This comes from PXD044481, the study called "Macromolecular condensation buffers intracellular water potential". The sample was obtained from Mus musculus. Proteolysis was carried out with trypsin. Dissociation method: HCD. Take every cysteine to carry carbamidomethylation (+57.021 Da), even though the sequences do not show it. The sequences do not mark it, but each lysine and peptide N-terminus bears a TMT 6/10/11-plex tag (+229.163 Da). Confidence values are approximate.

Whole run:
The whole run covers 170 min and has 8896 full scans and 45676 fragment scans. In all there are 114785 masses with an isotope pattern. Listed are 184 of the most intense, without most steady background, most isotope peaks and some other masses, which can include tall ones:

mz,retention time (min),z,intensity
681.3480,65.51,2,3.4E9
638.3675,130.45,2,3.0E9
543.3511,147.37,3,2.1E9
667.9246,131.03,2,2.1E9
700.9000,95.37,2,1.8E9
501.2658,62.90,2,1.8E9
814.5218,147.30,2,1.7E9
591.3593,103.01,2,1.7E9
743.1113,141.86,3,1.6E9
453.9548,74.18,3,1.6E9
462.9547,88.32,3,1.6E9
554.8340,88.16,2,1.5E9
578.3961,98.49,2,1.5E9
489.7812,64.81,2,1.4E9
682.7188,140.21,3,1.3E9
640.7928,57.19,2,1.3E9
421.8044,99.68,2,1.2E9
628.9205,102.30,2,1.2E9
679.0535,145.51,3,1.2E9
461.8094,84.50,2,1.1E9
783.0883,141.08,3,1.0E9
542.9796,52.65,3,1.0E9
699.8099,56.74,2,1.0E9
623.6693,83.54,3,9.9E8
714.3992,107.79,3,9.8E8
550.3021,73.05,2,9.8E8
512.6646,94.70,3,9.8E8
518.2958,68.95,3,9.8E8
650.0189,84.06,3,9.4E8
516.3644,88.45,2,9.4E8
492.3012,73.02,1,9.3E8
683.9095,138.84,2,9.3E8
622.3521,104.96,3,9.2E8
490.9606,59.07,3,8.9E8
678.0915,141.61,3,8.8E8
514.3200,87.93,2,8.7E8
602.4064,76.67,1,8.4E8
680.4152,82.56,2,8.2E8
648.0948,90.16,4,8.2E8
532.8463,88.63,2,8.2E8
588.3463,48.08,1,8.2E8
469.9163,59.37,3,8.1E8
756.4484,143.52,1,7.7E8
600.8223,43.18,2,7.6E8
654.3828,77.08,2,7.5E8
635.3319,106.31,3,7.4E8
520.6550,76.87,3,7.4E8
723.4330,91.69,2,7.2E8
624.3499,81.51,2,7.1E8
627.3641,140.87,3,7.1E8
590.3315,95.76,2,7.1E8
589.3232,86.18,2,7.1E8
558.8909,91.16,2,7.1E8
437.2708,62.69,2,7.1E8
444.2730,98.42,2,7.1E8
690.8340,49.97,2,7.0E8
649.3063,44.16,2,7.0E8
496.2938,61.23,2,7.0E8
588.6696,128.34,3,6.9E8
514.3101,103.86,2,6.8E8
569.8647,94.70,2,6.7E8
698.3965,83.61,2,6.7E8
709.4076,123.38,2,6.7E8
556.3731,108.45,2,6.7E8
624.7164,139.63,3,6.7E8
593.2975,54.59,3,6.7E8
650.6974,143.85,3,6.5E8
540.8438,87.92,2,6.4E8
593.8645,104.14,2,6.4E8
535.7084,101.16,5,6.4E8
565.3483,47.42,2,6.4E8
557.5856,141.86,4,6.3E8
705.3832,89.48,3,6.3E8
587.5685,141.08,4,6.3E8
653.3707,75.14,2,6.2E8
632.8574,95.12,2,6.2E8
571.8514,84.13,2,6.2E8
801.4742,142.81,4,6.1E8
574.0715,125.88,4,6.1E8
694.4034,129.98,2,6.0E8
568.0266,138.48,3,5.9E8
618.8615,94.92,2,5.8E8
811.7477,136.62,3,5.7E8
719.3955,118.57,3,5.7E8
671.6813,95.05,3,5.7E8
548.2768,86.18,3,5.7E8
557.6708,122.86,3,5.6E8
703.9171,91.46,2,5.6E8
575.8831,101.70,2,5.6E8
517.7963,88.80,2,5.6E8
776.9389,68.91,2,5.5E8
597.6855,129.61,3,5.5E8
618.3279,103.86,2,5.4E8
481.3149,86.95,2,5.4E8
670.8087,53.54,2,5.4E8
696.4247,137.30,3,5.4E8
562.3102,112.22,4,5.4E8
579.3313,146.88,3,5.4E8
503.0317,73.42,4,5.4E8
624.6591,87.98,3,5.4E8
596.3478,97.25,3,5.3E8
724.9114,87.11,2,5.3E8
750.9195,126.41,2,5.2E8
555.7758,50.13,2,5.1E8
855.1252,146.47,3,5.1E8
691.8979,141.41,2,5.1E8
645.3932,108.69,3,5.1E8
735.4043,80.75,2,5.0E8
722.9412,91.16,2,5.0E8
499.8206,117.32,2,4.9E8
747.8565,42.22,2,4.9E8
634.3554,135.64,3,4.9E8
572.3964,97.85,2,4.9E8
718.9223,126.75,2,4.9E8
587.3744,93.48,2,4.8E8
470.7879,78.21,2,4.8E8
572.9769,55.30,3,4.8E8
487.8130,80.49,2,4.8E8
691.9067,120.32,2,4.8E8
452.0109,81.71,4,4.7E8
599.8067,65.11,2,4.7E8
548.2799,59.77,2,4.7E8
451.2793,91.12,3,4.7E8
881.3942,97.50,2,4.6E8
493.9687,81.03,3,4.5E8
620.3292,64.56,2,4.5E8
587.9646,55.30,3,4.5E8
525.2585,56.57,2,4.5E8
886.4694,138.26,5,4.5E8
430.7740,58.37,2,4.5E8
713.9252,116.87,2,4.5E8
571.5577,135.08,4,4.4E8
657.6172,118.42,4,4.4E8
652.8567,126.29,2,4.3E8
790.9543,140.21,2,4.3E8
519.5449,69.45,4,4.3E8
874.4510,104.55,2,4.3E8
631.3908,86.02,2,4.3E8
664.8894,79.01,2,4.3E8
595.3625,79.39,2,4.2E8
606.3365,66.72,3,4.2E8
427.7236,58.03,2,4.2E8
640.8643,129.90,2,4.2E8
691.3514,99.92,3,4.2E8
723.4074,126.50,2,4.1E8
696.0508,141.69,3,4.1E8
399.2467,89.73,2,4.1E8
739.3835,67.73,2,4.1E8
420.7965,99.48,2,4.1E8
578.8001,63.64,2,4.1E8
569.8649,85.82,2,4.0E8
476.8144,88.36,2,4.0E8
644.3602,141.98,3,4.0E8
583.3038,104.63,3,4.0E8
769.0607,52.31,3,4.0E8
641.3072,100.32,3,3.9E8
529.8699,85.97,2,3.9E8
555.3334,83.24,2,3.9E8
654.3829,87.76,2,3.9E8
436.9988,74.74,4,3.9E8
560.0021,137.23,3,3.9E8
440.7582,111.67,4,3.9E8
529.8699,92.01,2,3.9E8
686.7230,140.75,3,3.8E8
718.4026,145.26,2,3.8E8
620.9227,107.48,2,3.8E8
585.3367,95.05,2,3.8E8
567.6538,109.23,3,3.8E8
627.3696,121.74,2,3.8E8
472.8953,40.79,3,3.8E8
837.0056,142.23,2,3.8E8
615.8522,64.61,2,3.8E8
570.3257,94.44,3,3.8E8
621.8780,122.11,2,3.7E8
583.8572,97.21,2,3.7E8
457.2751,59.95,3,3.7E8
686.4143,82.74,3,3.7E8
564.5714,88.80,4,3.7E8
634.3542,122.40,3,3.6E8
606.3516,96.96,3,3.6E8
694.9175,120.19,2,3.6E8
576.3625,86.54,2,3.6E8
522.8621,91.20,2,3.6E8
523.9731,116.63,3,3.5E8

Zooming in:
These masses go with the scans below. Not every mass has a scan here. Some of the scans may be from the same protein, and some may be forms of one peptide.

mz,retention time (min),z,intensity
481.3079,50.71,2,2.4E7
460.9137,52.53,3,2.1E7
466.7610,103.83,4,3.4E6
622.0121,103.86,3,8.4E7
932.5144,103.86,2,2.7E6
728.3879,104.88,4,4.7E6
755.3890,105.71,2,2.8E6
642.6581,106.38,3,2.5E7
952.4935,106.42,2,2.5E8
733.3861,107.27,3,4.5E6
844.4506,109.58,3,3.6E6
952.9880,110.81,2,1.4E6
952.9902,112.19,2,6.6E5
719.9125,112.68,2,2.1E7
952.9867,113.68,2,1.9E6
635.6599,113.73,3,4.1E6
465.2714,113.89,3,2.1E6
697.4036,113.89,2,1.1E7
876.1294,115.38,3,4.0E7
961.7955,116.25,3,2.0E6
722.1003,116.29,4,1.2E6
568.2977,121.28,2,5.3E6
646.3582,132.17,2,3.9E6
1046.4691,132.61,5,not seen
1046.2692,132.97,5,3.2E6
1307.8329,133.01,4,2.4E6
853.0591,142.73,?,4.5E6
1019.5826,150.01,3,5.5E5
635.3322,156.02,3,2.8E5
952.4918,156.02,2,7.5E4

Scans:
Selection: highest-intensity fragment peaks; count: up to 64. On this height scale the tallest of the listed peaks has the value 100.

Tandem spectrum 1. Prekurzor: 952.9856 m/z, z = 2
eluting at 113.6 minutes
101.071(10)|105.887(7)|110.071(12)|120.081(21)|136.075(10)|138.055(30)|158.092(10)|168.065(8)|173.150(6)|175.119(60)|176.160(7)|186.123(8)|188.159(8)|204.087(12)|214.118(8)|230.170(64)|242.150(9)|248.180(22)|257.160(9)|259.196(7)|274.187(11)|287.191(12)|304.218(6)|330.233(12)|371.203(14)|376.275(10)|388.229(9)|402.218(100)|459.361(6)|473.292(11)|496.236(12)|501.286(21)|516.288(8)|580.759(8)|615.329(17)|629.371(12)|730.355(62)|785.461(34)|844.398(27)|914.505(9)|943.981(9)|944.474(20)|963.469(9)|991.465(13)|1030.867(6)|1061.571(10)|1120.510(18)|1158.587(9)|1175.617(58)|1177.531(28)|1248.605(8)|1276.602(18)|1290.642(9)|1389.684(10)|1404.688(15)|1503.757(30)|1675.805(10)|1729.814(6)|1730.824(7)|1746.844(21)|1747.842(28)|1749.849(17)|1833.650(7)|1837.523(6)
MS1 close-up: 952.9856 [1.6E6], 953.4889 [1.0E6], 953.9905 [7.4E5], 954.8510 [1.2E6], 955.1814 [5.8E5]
Fragment assignments:
ion	m/z
Q immonium	101.071
F immonium	120.081
y1-NH3	158.092
y1	175.119
int VN-CO	186.123
int VN	214.118
intact tag	230.170
int LQ	242.150
y2-NH3	257.160
a1	259.196
y2	274.187
b1	287.191
y3-NH3	371.203
y3	388.229
b2	402.218
a3	473.292
b3	501.286
y4	516.288
b4	615.329
y5	629.371
b5	730.355
y7	785.461
b6	844.398
y8	914.505
precursor-H2O++	943.981
precursor-NH3++	944.474
a7	963.469
b7	991.465
y9	1061.571
b8	1120.510
y10-NH3	1158.587
y10	1175.617
b9	1177.531
a10	1248.605
b10	1276.602
y11	1290.642
b11	1389.684
y12	1404.688
y13	1503.757
Call: GDVNDNFQ(+0.98)GVLQNVR 0.99
Source protein: Thrombospondin-1 (Thbs1, P35441)

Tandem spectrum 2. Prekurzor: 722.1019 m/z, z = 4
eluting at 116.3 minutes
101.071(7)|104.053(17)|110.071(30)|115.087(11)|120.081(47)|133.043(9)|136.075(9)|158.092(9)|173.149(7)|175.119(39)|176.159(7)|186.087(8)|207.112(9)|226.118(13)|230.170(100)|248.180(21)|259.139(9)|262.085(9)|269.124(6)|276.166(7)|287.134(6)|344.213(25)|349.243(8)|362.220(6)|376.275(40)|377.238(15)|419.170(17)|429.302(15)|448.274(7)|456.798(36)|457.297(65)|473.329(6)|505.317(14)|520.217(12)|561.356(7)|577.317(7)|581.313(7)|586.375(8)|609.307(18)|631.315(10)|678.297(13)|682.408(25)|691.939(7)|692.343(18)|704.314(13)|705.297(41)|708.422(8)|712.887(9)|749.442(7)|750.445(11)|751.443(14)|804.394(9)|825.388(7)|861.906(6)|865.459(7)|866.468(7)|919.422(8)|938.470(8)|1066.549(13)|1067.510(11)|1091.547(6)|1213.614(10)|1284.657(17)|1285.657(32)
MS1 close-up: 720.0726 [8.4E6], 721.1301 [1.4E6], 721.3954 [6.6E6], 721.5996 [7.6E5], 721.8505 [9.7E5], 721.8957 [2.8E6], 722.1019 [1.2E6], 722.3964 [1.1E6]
Fragment assignments:
ion	m/z
Q immonium	101.071
M immonium	104.053
F immonium	120.081
y1-NH3	158.092
y1	175.119
intact tag	230.170
b1	344.213
a2	429.302
b2	457.297
b4	682.408
y7	865.459
y7 iso1	866.468
y9	1091.547
Call: NIPQMSFDDTEREPEQTFSLNR as its M+2 isotope 0.80
Source protein: PITH domain-containing protein 1 (Pithd1, Q8BWR2), if the peptide is right

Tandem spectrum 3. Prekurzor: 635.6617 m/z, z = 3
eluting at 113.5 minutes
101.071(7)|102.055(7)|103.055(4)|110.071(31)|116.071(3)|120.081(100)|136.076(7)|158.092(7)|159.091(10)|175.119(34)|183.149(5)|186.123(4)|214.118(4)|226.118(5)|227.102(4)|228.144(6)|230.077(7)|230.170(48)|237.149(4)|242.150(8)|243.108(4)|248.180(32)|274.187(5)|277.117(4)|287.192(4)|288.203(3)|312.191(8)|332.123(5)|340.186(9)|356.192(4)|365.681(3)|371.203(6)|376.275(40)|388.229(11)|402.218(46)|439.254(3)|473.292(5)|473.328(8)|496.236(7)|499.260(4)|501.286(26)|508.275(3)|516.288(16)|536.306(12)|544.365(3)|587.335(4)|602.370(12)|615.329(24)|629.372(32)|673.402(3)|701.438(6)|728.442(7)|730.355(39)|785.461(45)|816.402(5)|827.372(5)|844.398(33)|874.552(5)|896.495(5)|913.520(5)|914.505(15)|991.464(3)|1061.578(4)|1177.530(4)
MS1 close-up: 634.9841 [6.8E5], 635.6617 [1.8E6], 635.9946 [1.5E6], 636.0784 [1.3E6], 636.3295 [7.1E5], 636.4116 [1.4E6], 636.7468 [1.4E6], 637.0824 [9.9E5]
The same neutral mass as scan 1, at another charge and at about the same time. Recurring here: scan 1's y1, y2, y3, y4, y5, y7, y8 and y9.
Fragment assignments:
ion	m/z
Q immonium	101.071
F immonium	120.081
y1-NH3	158.092
y1	175.119
int VN-CO	186.123
int VN	214.118
int ND	230.077
intact tag	230.170
int LQ	242.150
int QN	243.108
y2	274.187
int FQ(+0.98)	277.117
b1	287.192
int LQN	356.192
y3-NH3	371.203
y3	388.229
b2	402.218
a3	473.292
y4-NH3	499.260
b3	501.286
y4	516.288
a4	587.335
b4	615.329
y5	629.372
y6	728.442
b5	730.355
y7	785.461
a6	816.402
b6-NH3	827.372
b6	844.398
y8	914.505
b7	991.464
y9	1061.578
b9	1177.530
Call: GDVNDNFQ(+0.98)GVLQNVR 0.98
Source protein: Thrombospondin-1 (Thbs1, P35441)

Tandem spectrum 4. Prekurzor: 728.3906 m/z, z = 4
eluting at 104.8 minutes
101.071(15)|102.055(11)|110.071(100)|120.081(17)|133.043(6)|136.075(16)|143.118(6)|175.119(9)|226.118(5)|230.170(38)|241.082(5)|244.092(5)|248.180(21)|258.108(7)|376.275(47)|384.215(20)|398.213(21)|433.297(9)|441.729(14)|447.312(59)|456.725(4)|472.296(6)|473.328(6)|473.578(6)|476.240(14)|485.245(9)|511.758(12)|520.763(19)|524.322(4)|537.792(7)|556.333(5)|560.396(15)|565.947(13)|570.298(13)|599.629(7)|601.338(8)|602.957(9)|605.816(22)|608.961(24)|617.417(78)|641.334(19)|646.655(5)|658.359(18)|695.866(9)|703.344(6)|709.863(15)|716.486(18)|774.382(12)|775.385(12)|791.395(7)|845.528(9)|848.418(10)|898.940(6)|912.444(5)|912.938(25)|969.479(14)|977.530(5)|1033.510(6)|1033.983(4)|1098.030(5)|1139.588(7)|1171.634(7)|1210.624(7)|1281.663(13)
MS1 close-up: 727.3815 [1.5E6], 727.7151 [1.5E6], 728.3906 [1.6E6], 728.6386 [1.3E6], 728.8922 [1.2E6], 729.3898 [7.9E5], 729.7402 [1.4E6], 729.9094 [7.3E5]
Fragment assignments:
ion	m/z
Q immonium	101.071
E immonium	102.055
H immonium	110.071
Y immonium	136.075
intact tag	230.170
int NE	244.092
int QE	258.108
y1	376.275
b5++	398.213
b6++	441.729
y2	447.312
b2	472.296
b12+++	473.578
b7-H2O++	476.240
b7++	485.245
b8-H2O++	511.758
b8++	520.763
y3	560.396
b14+++	565.947
b9++	570.298
b3	601.338
b10++	605.816
b15+++	608.961
y4	617.417
b11++	641.334
b16+++	646.655
b4	658.359
b12++	709.863
y5	716.486
b13++	791.395
y6	845.528
b14++	848.418
b15++	912.938
b7	969.479
b17++	1033.510
b18++	1098.030
b9	1139.588
b10	1210.624
b11	1281.663
Call: LEEGHSSAVAAHYNELQEVGLAK 0.99
Source protein: mRNA cap guanine-N(7) methyltransferase (Rnmt, Q9D0L8)

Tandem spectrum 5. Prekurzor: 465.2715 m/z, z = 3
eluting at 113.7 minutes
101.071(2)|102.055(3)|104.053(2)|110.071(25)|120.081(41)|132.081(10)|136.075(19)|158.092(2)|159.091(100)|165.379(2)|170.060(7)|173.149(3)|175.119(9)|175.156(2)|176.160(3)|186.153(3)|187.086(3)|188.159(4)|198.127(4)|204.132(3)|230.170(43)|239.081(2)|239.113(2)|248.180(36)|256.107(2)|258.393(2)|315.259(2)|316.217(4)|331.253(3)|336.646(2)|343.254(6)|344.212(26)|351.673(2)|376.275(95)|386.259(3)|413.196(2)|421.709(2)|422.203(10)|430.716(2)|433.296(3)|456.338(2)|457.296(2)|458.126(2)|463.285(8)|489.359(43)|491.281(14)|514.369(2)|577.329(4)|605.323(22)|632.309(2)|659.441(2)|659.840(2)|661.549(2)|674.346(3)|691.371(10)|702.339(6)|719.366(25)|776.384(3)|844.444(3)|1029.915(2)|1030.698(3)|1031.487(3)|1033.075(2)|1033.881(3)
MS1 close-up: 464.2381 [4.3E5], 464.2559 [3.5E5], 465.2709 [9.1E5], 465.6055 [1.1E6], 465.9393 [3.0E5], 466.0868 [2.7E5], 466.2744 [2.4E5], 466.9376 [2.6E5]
Fragment assignments:
ion	m/z
F immonium	120.081
W immonium	159.091
intact tag	230.170
a1	316.217
b1	344.212
y1	376.275
a2	463.285
y2	489.359
b2	491.281
a3	577.329
b3	605.323
a4	691.371
b4-NH3	702.339
b4	719.366
Call: NFNNWIK 0.98
Source protein: mRNA cap guanine-N(7) methyltransferase (Rnmt, Q9D0L8)

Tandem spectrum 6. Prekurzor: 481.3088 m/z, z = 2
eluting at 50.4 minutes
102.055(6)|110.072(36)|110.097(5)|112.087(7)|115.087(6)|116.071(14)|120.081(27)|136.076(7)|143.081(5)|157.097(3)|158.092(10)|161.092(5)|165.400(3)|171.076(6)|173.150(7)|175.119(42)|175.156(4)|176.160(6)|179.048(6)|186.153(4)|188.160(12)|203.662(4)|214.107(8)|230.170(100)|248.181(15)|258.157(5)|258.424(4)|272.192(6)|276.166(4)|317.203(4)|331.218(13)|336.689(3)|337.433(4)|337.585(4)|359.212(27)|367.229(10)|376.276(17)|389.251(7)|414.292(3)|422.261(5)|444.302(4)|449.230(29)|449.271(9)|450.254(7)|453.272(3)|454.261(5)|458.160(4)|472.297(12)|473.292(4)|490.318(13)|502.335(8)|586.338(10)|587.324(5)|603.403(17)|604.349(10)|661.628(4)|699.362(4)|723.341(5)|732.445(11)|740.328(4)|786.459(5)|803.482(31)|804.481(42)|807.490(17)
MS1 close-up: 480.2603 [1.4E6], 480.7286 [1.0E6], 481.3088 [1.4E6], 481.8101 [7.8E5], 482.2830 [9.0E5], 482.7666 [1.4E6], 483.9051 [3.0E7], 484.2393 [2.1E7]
Fragment assignments: nothing assigned
Call: unknown

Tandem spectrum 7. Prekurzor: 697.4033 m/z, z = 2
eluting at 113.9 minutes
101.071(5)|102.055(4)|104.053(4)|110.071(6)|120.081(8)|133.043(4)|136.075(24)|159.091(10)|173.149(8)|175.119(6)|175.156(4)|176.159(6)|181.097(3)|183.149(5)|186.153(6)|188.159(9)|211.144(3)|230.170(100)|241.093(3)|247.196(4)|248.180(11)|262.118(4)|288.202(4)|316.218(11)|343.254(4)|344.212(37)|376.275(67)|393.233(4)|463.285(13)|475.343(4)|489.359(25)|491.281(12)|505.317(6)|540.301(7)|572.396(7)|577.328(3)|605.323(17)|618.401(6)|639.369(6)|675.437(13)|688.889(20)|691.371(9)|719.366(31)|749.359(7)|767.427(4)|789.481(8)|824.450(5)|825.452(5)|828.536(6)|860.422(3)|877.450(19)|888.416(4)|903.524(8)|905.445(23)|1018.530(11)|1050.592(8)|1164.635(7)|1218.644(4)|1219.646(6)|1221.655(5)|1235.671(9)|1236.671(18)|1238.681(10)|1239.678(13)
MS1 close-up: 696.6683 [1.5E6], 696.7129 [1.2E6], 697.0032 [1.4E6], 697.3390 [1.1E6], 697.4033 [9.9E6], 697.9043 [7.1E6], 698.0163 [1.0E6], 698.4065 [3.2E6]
The same neutral mass as scan 5, at another charge and at about the same time. Recurring here: scan 5's b1, b2, b3, b4, y1 and y2.
Fragment assignments:
ion	m/z
F immonium	120.081
W immonium	159.091
intact tag	230.170
int FN	262.118
a1	316.218
b1	344.212
y1	376.275
a2	463.285
y2	489.359
b2	491.281
a3	577.328
b3	605.323
y3	675.437
precursor-NH3++	688.889
a4	691.371
b4	719.366
y4	789.481
a5	877.450
b5-NH3	888.416
y5	903.524
b5	905.445
b6	1018.530
y6	1050.592
Call: NFNNWIK 0.99
Source protein: mRNA cap guanine-N(7) methyltransferase (Rnmt, Q9D0L8)

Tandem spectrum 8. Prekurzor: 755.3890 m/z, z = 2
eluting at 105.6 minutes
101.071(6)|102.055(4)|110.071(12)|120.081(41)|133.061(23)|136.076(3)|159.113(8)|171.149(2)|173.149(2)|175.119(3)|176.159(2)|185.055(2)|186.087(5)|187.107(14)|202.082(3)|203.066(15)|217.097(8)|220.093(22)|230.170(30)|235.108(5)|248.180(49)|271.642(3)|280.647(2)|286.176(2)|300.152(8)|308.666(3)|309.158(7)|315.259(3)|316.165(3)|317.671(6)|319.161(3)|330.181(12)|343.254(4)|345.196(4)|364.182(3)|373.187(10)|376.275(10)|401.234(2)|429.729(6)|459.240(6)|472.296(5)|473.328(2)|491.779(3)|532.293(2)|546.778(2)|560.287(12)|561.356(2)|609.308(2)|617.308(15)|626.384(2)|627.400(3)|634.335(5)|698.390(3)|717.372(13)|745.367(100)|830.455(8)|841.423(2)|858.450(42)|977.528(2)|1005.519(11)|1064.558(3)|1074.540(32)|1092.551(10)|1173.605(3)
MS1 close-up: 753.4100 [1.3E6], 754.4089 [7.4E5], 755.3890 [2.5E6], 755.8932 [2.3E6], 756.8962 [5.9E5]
Fragment assignments:
ion	m/z
Q immonium	101.071
F immonium	120.081
y1	133.061
int SV-CO	159.113
int GQ	186.087
int SV	187.107
y2-H2O	202.082
y2-NH3	203.066
int FS-H2O	217.097
y2	220.093
intact tag	230.170
int FS	235.108
int SVV	286.176
y3	319.161
b1	345.196
b2	459.240
a3	532.293
b3	560.287
b4	617.308
a5	717.372
b5	745.367
a6	830.455
b6-NH3	841.423
b6	858.450
a7	977.528
b7	1005.519
a8	1064.558
b8-H2O	1074.540
b8	1092.551
b9-H2O	1173.605
Call: DNTGQIFSVVSN 0.99
Source protein: Thrombospondin-1 (Thbs1, P35441)

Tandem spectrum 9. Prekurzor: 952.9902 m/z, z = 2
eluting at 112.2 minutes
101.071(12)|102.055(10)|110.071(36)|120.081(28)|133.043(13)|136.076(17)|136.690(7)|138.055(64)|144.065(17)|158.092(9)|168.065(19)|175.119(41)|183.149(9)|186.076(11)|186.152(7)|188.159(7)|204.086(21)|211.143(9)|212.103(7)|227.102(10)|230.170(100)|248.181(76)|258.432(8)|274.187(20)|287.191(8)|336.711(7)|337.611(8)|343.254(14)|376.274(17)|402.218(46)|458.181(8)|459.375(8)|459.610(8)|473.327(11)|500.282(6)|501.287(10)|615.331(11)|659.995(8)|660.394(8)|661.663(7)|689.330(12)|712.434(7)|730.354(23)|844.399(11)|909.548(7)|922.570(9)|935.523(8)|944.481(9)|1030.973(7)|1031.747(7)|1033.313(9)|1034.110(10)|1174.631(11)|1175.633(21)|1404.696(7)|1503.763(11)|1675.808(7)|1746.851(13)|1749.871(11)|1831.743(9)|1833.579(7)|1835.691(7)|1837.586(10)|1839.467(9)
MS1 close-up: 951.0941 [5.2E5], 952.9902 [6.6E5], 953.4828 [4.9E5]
Fragment assignments:
ion	m/z
Q immonium	101.071
F immonium	120.081
y1-NH3	158.092
y1	175.119
intact tag	230.170
y2	274.187
b1	287.191
b2	402.218
b3	501.287
b4	615.331
b5	730.354
b6	844.399
precursor-NH3++	944.481
y12	1404.696
y13	1503.763
Call: GDVNDNFQGVLQ(+0.98)NVR 0.30; else GDVNDNFQGVLQN(+0.98)VR 0.30; else GDVNDNFQ(+0.98)GVLQNVR 0.25; else GDVNDNFQGVLQNVR as its M+1 isotope 0.05
Source protein: Thrombospondin-1 (Thbs1, P35441)

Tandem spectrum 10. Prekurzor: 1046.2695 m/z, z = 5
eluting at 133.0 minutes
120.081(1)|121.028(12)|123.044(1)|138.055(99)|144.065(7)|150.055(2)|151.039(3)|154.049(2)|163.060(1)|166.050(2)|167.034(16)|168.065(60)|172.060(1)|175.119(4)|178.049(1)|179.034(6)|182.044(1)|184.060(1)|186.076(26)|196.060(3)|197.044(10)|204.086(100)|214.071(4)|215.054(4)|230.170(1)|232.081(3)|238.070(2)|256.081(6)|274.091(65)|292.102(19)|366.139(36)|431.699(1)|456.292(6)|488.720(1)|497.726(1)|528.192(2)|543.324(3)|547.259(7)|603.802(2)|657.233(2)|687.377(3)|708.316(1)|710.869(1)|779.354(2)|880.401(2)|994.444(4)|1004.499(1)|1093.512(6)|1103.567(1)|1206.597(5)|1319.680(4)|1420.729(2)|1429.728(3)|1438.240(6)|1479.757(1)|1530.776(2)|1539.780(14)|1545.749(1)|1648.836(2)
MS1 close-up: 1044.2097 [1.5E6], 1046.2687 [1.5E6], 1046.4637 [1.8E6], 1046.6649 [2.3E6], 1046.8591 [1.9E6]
Fragment assignments: nothing assigned
Call: none found

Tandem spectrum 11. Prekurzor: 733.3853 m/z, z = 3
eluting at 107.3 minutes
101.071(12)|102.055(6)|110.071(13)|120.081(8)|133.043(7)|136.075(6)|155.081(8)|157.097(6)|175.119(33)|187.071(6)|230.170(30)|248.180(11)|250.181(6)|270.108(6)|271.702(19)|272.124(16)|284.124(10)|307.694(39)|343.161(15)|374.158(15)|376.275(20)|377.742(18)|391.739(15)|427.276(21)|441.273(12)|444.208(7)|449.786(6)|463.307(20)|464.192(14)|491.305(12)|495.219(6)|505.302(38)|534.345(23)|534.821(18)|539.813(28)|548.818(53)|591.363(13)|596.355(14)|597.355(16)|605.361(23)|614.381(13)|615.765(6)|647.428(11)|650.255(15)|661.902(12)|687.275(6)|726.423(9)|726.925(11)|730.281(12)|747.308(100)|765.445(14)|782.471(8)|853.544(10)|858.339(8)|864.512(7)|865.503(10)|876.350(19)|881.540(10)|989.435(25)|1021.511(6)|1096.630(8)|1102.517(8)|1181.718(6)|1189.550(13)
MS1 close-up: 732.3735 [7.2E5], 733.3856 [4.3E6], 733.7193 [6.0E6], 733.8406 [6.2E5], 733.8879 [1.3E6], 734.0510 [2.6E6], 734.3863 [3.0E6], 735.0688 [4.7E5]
Fragment assignments:
ion	m/z
Q immonium	101.071
E immonium	102.055
C(cam) immonium	133.043
int PG	155.081
y1	175.119
int GE	187.071
intact tag	230.170
b2++	250.181
int DPA	284.124
b3++	307.694
y6++	374.158
b5++	391.739
b6++	441.273
y3	464.192
y8++	495.219
b7++	505.302
b8-H2O++	539.813
b8++	548.818
b9-H2O++	596.355
b3-NH3	597.355
b9++	605.361
b3	614.381
y5	650.255
b10++	661.902
b11++	726.423
b11++ iso1	726.925
y6-NH3	730.281
y6	747.308
b5-NH3	765.445
b5	782.471
a6	853.544
y7-H2O	858.339
b6-NH3	864.512
y7	876.350
b6	881.540
y8	989.435
b8	1096.630
y9	1102.517
y10	1189.550
Call: LRDPAVQSLLEPGECER 0.99
Source protein: Ankyrin repeat domain 50 (Ankrd50, F7BE84)

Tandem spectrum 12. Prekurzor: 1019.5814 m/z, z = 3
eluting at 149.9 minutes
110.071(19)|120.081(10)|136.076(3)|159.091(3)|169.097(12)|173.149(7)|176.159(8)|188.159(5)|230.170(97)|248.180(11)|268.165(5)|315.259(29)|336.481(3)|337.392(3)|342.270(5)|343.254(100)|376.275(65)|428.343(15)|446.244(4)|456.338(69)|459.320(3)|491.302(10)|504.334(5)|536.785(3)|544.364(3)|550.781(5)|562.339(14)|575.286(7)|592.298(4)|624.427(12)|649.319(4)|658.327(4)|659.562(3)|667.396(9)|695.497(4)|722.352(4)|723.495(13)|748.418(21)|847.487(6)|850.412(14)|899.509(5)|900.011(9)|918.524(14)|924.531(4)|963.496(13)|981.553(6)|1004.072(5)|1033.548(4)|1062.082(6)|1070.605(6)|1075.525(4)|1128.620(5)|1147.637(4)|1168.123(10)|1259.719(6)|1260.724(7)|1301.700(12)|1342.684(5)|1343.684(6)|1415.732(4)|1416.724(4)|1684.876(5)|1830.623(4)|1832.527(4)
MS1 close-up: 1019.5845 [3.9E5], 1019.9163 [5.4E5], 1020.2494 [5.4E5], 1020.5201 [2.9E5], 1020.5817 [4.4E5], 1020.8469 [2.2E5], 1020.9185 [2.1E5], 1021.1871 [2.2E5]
Fragment assignments:
ion	m/z
F immonium	120.081
W immonium	159.091
int PA	169.097
intact tag	230.170
int PAV	268.165
a1	315.259
b1	343.254
y1	376.275
a2	428.343
b2	456.338
y2	491.302
y3	562.339
b4	624.427
a5	695.497
b5	723.495
y4	748.418
y5	847.487
b12++	899.509
b12++ iso1	900.011
y6	918.524
y13++	1004.072
y7	1033.548
y8-H2O	1128.620
y9	1259.719
y9 iso1	1260.724
Call: LIPAVPDDKFQDLLDAVWADK 0.99
Source protein: Thrombospondin-1 (Thbs1, P35441)

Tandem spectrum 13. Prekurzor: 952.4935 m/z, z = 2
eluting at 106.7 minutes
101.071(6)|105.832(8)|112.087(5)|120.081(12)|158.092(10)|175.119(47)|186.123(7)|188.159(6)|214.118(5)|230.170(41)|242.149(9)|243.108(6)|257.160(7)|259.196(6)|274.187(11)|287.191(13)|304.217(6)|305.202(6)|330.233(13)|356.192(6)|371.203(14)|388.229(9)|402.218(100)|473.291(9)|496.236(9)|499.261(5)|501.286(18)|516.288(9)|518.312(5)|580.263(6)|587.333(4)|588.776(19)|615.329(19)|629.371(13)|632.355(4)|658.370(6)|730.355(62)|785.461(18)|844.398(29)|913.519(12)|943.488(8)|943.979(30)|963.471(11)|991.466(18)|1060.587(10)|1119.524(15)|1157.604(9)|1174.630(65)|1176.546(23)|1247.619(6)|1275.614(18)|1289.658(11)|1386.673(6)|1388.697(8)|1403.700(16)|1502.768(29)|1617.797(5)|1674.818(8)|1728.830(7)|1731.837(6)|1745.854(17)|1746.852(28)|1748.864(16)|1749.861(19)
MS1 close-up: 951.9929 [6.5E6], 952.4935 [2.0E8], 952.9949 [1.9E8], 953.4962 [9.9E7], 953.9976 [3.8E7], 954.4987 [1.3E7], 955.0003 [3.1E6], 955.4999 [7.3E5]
Compared with scan 1, this peptide measures about 0.98 Da lighter. Recurring here: that scan's b6, b7, y1, y2, y3, y4, y5 and y7. Shifted by that mass: that scan's b8 to 1119.524, b9 to 1176.546, b10 to 1275.614, b11 to 1388.697, y8 to 913.519.
Fragment assignments:
ion	m/z
Q immonium	101.071
R-NH3 immonium	112.087
F immonium	120.081
y1-NH3	158.092
y1	175.119
int VN-CO	186.123
int VN	214.118
intact tag	230.170
int LQ	242.149
int QN	243.108
y2-NH3	257.160
a1	259.196
y2	274.187
b1	287.191
int LQN	356.192
y3-NH3	371.203
y3	388.229
b2	402.218
a3	473.291
y4-NH3	499.261
b3	501.286
y4	516.288
a4	587.333
b4	615.329
y5	629.371
b5	730.355
y7	785.461
b6	844.398
y8	913.519
precursor-H2O++	943.488
precursor-NH3++	943.979
a7	963.471
b7	991.466
y9	1060.587
b8	1119.524
y10-NH3	1157.604
y10	1174.630
b9	1176.546
a10	1247.619
b10	1275.614
y11	1289.658
y12-NH3	1386.673
b11	1388.697
y12	1403.700
y13	1502.768
y14	1617.797
Call: GDVNDNFQGVLQNVR 0.99
Source protein: Thrombospondin-1 (Thbs1, P35441)

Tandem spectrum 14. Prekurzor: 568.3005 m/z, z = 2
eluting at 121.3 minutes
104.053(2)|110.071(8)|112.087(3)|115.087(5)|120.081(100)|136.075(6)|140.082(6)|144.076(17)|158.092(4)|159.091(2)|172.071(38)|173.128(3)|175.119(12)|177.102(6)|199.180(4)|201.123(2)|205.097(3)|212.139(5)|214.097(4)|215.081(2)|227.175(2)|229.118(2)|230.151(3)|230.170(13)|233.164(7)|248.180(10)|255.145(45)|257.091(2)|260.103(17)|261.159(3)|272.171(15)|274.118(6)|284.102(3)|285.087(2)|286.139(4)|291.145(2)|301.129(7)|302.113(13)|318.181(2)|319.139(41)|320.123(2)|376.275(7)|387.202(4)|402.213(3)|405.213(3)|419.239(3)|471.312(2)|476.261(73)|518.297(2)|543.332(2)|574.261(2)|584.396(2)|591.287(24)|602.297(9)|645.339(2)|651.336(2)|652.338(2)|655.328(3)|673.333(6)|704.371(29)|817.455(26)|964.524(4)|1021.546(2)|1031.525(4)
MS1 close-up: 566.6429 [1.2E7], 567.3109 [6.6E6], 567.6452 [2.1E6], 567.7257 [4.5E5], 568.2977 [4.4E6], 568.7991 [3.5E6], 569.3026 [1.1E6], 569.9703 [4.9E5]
Fragment assignments: nothing assigned
Call: none found

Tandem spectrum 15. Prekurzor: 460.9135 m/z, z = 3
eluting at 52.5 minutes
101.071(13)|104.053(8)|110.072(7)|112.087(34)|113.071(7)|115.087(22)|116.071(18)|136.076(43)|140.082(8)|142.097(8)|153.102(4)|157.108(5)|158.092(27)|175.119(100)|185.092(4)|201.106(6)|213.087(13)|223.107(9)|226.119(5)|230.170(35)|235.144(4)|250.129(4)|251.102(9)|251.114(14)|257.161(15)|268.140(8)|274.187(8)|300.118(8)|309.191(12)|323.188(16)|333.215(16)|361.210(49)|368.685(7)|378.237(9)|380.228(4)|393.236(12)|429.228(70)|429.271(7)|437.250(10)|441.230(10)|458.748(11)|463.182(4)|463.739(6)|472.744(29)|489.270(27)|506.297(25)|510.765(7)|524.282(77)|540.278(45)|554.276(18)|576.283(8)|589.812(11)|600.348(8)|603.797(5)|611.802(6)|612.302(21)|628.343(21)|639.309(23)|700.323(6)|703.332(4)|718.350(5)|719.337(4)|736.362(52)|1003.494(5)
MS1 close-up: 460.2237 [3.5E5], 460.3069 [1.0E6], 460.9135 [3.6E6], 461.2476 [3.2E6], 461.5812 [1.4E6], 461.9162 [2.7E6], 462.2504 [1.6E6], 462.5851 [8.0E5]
Fragment assignments:
ion	m/z
Q immonium	101.071
M immonium	104.053
R-NH3 immonium	112.087
Y immonium	136.076
y1-H2O	157.108
y1-NH3	158.092
y1	175.119
int PD-CO	185.092
int PD	213.087
int SY-CO	223.107
intact tag	230.170
int SY	251.102
y2-NH3	257.161
y2	274.187
int PDS	300.118
b3++	323.188
a1	333.215
b1	361.210
y6++	368.685
b5++	429.228
y3	437.250
int PDSY	463.182
b6-H2O++	463.739
b6++	472.744
b2	489.270
y8++	510.765
y4	524.282
b7++	554.276
b3-NH3	628.343
y5	639.309
y6-H2O	718.350
y6-NH3	719.337
y6	736.362
y8-NH3	1003.494
Call: MQRPDSYVR 0.99
Source protein: (Lyso)-N-acylphosphatidylethanolamine lipase (Abhd4, Q8VD66)

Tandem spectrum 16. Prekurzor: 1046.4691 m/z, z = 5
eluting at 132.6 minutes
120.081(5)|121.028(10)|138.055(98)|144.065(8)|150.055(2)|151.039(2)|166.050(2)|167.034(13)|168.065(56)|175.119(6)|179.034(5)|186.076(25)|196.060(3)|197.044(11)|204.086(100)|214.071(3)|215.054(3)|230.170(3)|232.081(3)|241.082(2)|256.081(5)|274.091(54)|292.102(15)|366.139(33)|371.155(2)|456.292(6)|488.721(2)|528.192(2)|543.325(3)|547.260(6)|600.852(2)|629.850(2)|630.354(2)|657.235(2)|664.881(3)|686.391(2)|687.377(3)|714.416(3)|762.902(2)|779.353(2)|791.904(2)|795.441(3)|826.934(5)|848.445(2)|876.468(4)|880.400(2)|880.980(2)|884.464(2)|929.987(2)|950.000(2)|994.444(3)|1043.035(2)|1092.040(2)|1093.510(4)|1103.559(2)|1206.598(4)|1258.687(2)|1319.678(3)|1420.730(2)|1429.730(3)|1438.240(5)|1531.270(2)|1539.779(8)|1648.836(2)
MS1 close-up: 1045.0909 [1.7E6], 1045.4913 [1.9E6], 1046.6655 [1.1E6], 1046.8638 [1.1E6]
Fragment assignments: nothing assigned
Call: no reliable match

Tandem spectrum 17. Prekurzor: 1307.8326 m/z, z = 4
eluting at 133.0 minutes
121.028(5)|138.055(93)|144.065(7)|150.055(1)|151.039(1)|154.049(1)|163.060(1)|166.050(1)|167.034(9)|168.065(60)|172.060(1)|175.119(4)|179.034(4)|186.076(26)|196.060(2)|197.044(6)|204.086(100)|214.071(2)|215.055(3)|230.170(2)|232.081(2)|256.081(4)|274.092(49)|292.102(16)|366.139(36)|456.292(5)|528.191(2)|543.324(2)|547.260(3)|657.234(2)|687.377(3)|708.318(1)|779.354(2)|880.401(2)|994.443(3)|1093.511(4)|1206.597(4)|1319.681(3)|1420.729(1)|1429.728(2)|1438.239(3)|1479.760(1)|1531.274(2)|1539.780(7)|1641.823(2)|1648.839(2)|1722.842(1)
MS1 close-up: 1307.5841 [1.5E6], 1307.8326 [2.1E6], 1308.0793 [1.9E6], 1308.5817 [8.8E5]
Fragment assignments: nothing assigned
Call: none found

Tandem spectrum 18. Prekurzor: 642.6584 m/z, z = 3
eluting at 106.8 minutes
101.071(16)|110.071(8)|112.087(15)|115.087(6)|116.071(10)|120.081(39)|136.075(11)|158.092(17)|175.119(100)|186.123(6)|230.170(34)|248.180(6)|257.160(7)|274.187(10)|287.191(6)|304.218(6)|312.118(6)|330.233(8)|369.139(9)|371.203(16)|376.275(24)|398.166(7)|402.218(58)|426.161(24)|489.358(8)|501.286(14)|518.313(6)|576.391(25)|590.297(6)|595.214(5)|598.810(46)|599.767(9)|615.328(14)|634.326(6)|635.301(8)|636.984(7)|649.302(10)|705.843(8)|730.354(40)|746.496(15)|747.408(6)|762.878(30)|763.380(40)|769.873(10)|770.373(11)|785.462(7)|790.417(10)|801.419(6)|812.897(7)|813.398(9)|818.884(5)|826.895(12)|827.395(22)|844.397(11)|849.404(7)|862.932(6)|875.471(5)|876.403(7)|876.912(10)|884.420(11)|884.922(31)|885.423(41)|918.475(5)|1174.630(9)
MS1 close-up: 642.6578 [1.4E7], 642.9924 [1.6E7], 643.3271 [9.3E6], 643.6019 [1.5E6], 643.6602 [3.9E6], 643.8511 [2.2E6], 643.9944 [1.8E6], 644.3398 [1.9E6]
Fragment assignments: nothing assigned
Call: none found

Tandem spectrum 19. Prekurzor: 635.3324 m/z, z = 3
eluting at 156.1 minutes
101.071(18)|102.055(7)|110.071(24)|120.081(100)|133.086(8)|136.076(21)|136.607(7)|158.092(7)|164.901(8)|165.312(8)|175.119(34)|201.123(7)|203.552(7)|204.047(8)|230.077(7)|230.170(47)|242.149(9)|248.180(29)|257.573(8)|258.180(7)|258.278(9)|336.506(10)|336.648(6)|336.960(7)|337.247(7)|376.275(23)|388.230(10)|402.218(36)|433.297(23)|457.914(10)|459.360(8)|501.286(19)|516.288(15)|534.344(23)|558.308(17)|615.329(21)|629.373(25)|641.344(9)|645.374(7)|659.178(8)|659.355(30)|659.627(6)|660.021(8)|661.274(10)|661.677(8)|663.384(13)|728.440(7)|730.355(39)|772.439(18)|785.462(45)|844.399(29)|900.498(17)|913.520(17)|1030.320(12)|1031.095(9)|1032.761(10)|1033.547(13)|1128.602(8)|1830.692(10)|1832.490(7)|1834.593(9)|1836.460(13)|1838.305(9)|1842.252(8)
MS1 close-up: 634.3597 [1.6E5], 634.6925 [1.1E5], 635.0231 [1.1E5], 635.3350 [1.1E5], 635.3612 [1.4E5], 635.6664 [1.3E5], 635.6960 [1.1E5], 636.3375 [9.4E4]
The same neutral mass as scan 13, in a different charge state, but 49 min later. Recurring here: scan 13's b5, b6, y1, y3, y4, y5, y7 and y8.
Fragment assignments:
ion	m/z
Q immonium	101.071
F immonium	120.081
y1-NH3	158.092
y1	175.119
intact tag	230.170
y3	388.230
b2	402.218
b3	501.286
y4	516.288
b4	615.329
y5	629.373
y6	728.440
b5	730.355
y7	785.462
b6	844.399
y8	913.520
Call: GDVNDNFQGVLQNVR 0.99
Source protein: Thrombospondin-1 (Thbs1, P35441)

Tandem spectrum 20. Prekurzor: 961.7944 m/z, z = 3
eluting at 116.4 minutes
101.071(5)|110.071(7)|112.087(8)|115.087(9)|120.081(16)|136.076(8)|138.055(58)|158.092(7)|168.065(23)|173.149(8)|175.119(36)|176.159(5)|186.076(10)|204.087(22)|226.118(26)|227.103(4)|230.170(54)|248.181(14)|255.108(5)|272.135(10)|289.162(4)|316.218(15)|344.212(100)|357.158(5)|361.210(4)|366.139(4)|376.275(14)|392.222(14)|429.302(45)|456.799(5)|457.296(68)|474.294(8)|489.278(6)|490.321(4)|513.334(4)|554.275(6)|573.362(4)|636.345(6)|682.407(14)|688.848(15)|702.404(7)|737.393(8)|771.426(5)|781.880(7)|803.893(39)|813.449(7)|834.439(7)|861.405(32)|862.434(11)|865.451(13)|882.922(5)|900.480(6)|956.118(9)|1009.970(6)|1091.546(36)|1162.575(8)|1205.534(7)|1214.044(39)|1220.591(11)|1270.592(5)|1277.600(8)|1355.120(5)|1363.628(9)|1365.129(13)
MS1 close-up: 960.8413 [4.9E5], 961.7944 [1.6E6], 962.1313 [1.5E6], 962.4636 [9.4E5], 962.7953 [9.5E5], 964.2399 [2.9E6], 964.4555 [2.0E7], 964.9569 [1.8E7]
Fragment assignments:
ion	m/z
Q immonium	101.071
R-NH3 immonium	112.087
F immonium	120.081
y1-NH3	158.092
y1	175.119
int PQ	226.118
int EP	227.103
intact tag	230.170
y2-NH3	272.135
y2	289.162
a1	316.218
b1	344.212
int PQM	357.158
a2	429.302
b2	457.296
y4	489.278
y5	636.345
b4	682.407
y11++	688.848
y6	737.393
y13++	803.893
b5	813.449
y14++	861.405
y7	865.451
b6	900.480
precursor-NH3+++	956.118
b15++	1009.970
y9	1091.546
b8	1162.575
y20-NH3++	1205.534
y20++	1214.044
y10	1220.591
y21++	1270.592
b9	1277.600
Call: NIPQMSFDDTEREPEQTFSLNR 0.99
Source protein: PITH domain-containing protein 1 (Pithd1, Q8BWR2)

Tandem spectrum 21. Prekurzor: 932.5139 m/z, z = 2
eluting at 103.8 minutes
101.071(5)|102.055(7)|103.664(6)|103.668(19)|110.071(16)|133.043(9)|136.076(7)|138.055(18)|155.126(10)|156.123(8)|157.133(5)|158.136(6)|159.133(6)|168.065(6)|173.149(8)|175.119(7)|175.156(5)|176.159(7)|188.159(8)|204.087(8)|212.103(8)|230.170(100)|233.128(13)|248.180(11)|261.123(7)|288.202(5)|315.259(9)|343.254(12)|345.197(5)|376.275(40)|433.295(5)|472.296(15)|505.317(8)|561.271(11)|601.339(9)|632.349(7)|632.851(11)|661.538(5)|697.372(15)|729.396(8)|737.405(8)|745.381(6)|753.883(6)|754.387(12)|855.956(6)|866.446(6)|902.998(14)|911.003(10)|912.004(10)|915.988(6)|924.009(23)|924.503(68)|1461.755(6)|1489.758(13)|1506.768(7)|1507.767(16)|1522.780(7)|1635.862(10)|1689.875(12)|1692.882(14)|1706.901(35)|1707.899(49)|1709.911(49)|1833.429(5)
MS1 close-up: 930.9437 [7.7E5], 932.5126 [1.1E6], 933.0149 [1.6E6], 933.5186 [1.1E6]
Fragment assignments:
ion	m/z
Q immonium	101.071
E immonium	102.055
intact tag	230.170
a1	315.259
b1	343.254
y1	376.275
b2	472.296
y2	505.317
b3	601.339
y8++	632.349
b4	729.396
y4	737.405
y5	866.446
precursor-NH3++	924.009
Call: LEEQLRETMEK 0.99
Source protein: GrpE protein homolog 1, mitochondrial (Grpel1, Q99LP6)

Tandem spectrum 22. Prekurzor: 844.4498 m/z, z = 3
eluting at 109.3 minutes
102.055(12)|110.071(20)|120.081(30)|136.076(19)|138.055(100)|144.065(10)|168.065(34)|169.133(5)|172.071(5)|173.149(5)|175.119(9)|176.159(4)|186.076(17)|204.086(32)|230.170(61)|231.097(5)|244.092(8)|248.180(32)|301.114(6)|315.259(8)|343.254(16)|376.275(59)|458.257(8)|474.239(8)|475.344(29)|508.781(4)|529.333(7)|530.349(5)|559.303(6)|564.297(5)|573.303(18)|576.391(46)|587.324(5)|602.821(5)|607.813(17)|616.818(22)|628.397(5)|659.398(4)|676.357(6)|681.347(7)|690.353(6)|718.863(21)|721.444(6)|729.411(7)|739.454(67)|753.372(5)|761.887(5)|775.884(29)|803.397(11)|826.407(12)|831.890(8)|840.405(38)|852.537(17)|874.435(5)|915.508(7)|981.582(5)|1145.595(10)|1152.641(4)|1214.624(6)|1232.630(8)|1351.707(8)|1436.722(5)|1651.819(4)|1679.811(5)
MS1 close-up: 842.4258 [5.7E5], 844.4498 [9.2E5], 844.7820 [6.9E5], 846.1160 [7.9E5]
Fragment assignments:
ion	m/z
E immonium	102.055
F immonium	120.081
Y immonium	136.076
int GN	172.071
intact tag	230.170
int ET	231.097
int NE	244.092
int GNE	301.114
y1	376.275
b6++	458.257
y2	475.344
b7++	508.781
b8-H2O++	564.297
b8++	573.303
y3	576.391
b9-H2O++	607.813
b9++	616.818
b3	628.397
b10-H2O++	681.347
b10++	690.353
b11++	718.863
y4-H2O	721.444
y4	739.454
b12++	775.884
b13-NH3++	831.890
b13++	840.405
y5	852.537
b6	915.508
y6	981.582
b8	1145.595
y8	1152.641
b9-H2O	1214.624
b9	1232.630
b11	1436.722
a13	1651.819
b13	1679.811
Call: RLEASETESFGNEIYTVK 0.98
Source protein: mRNA cap guanine-N(7) methyltransferase (Rnmt, Q9D0L8)

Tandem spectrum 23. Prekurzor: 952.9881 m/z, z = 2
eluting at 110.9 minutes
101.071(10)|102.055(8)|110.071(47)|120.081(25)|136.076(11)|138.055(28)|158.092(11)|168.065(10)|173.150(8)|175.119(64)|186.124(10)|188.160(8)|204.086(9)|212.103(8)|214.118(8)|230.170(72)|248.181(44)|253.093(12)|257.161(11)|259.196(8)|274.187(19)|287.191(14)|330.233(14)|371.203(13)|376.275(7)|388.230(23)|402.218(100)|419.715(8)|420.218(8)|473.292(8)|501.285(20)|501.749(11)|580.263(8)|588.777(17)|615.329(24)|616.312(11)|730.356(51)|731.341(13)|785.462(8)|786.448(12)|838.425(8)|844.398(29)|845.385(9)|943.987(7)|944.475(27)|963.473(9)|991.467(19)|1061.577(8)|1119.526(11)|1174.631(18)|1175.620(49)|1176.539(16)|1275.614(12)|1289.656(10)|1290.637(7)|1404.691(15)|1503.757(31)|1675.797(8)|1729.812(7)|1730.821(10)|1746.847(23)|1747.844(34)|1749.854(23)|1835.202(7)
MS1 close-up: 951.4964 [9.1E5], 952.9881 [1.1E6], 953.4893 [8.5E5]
Same neutral mass as scan 3, in a different charge state, but 3 min earlier. A modification may sit on another residue here, which would move the fragments between the two sites. The peaks in common include that scan's b4, b5, b6, b7, y1, y2, y3 and y9.
Fragment assignments:
ion	m/z
Q immonium	101.071
F immonium	120.081
y1-NH3	158.092
y1	175.119
int VN-CO	186.124
int VN	214.118
intact tag	230.170
y2-NH3	257.161
a1	259.196
y2	274.187
b1	287.191
y3-NH3	371.203
y3	388.230
b2	402.218
a3	473.292
b3	501.285
b4	615.329
b5	730.356
y7	786.448
b6	844.398
precursor-H2O++	943.987
precursor-NH3++	944.475
a7	963.473
b7	991.467
y9	1061.577
b8	1119.526
y10	1175.620
b9	1176.539
b10	1275.614
y11	1290.637
y12	1404.691
y13	1503.757
Call: GDVNDNFQGVLQ(+0.98)NVR 0.98
Source protein: Thrombospondin-1 (Thbs1, P35441)

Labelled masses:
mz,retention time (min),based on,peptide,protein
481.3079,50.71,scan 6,unlabelled,-
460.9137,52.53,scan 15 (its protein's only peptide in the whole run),MQRPDSYVR,Abhd4 (rests on one peptide)
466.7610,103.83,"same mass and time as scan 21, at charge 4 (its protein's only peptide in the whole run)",LEEQLRETMEK,Grpel1 (rests on one peptide)
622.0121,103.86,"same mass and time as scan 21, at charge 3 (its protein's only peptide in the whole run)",LEEQLRETMEK,Grpel1 (rests on one peptide)
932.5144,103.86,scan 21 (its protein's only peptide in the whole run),LEEQLRETMEK,Grpel1 (rests on one peptide)
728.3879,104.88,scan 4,LEEGHSSAVAAHYNELQEVGLAK,Rnmt
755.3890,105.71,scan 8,DNTGQIFSVVSN,Thbs1
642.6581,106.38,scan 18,unlabelled,-
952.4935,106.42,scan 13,GDVNDNFQGVLQNVR,Thbs1
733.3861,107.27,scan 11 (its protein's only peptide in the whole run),LRDPAVQSLLEPGECER,Ankrd50 (rests on one peptide)
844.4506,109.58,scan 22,RLEASETESFGNEIYTVK,Rnmt
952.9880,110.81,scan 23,GDVNDNFQGVLQ(+0.98)NVR,Thbs1
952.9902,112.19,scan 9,GDVNDNFQGVLQ(+0.98)NVR (modification uncertain),Thbs1
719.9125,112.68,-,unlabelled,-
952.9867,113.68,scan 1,GDVNDNFQ(+0.98)GVLQNVR,Thbs1
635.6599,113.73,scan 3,GDVNDNFQ(+0.98)GVLQNVR,Thbs1
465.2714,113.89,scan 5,NFNNWIK,Rnmt
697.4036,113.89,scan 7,NFNNWIK,Rnmt
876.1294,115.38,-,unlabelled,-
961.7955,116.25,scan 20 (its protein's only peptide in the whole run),NIPQMSFDDTEREPEQTFSLNR,Pithd1 (rests on one peptide)
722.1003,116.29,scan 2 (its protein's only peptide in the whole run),NIPQMSFDDTEREPEQTFSLNR as its M+2 isotope (uncertain),"Pithd1, if the peptide is right (rests on one peptide)"
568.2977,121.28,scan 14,unlabelled,-
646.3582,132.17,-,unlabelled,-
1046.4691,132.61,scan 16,unlabelled,-
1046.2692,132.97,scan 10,unlabelled,-
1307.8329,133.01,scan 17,unlabelled,-
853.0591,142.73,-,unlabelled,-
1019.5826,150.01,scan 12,LIPAVPDDKFQDLLDAVWADK,Thbs1
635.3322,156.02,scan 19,GDVNDNFQGVLQNVR,Thbs1
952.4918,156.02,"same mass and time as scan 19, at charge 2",GDVNDNFQGVLQNVR,Thbs1

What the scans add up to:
- Scans 1, 3, 8, 9, 12, 13, 19 and 23: 3 peptides of Thrombospondin-1 (Thbs1, P35441). These scans cover residues 66-86, 111-122 and 202-216 of its 1170 residues.
- Scans 4, 5, 7 and 22: 3 peptides of mRNA cap guanine-N(7) methyltransferase (Rnmt, Q9D0L8). These scans cover residues 130-152, 163-169 and 316-333 of its 465 residues.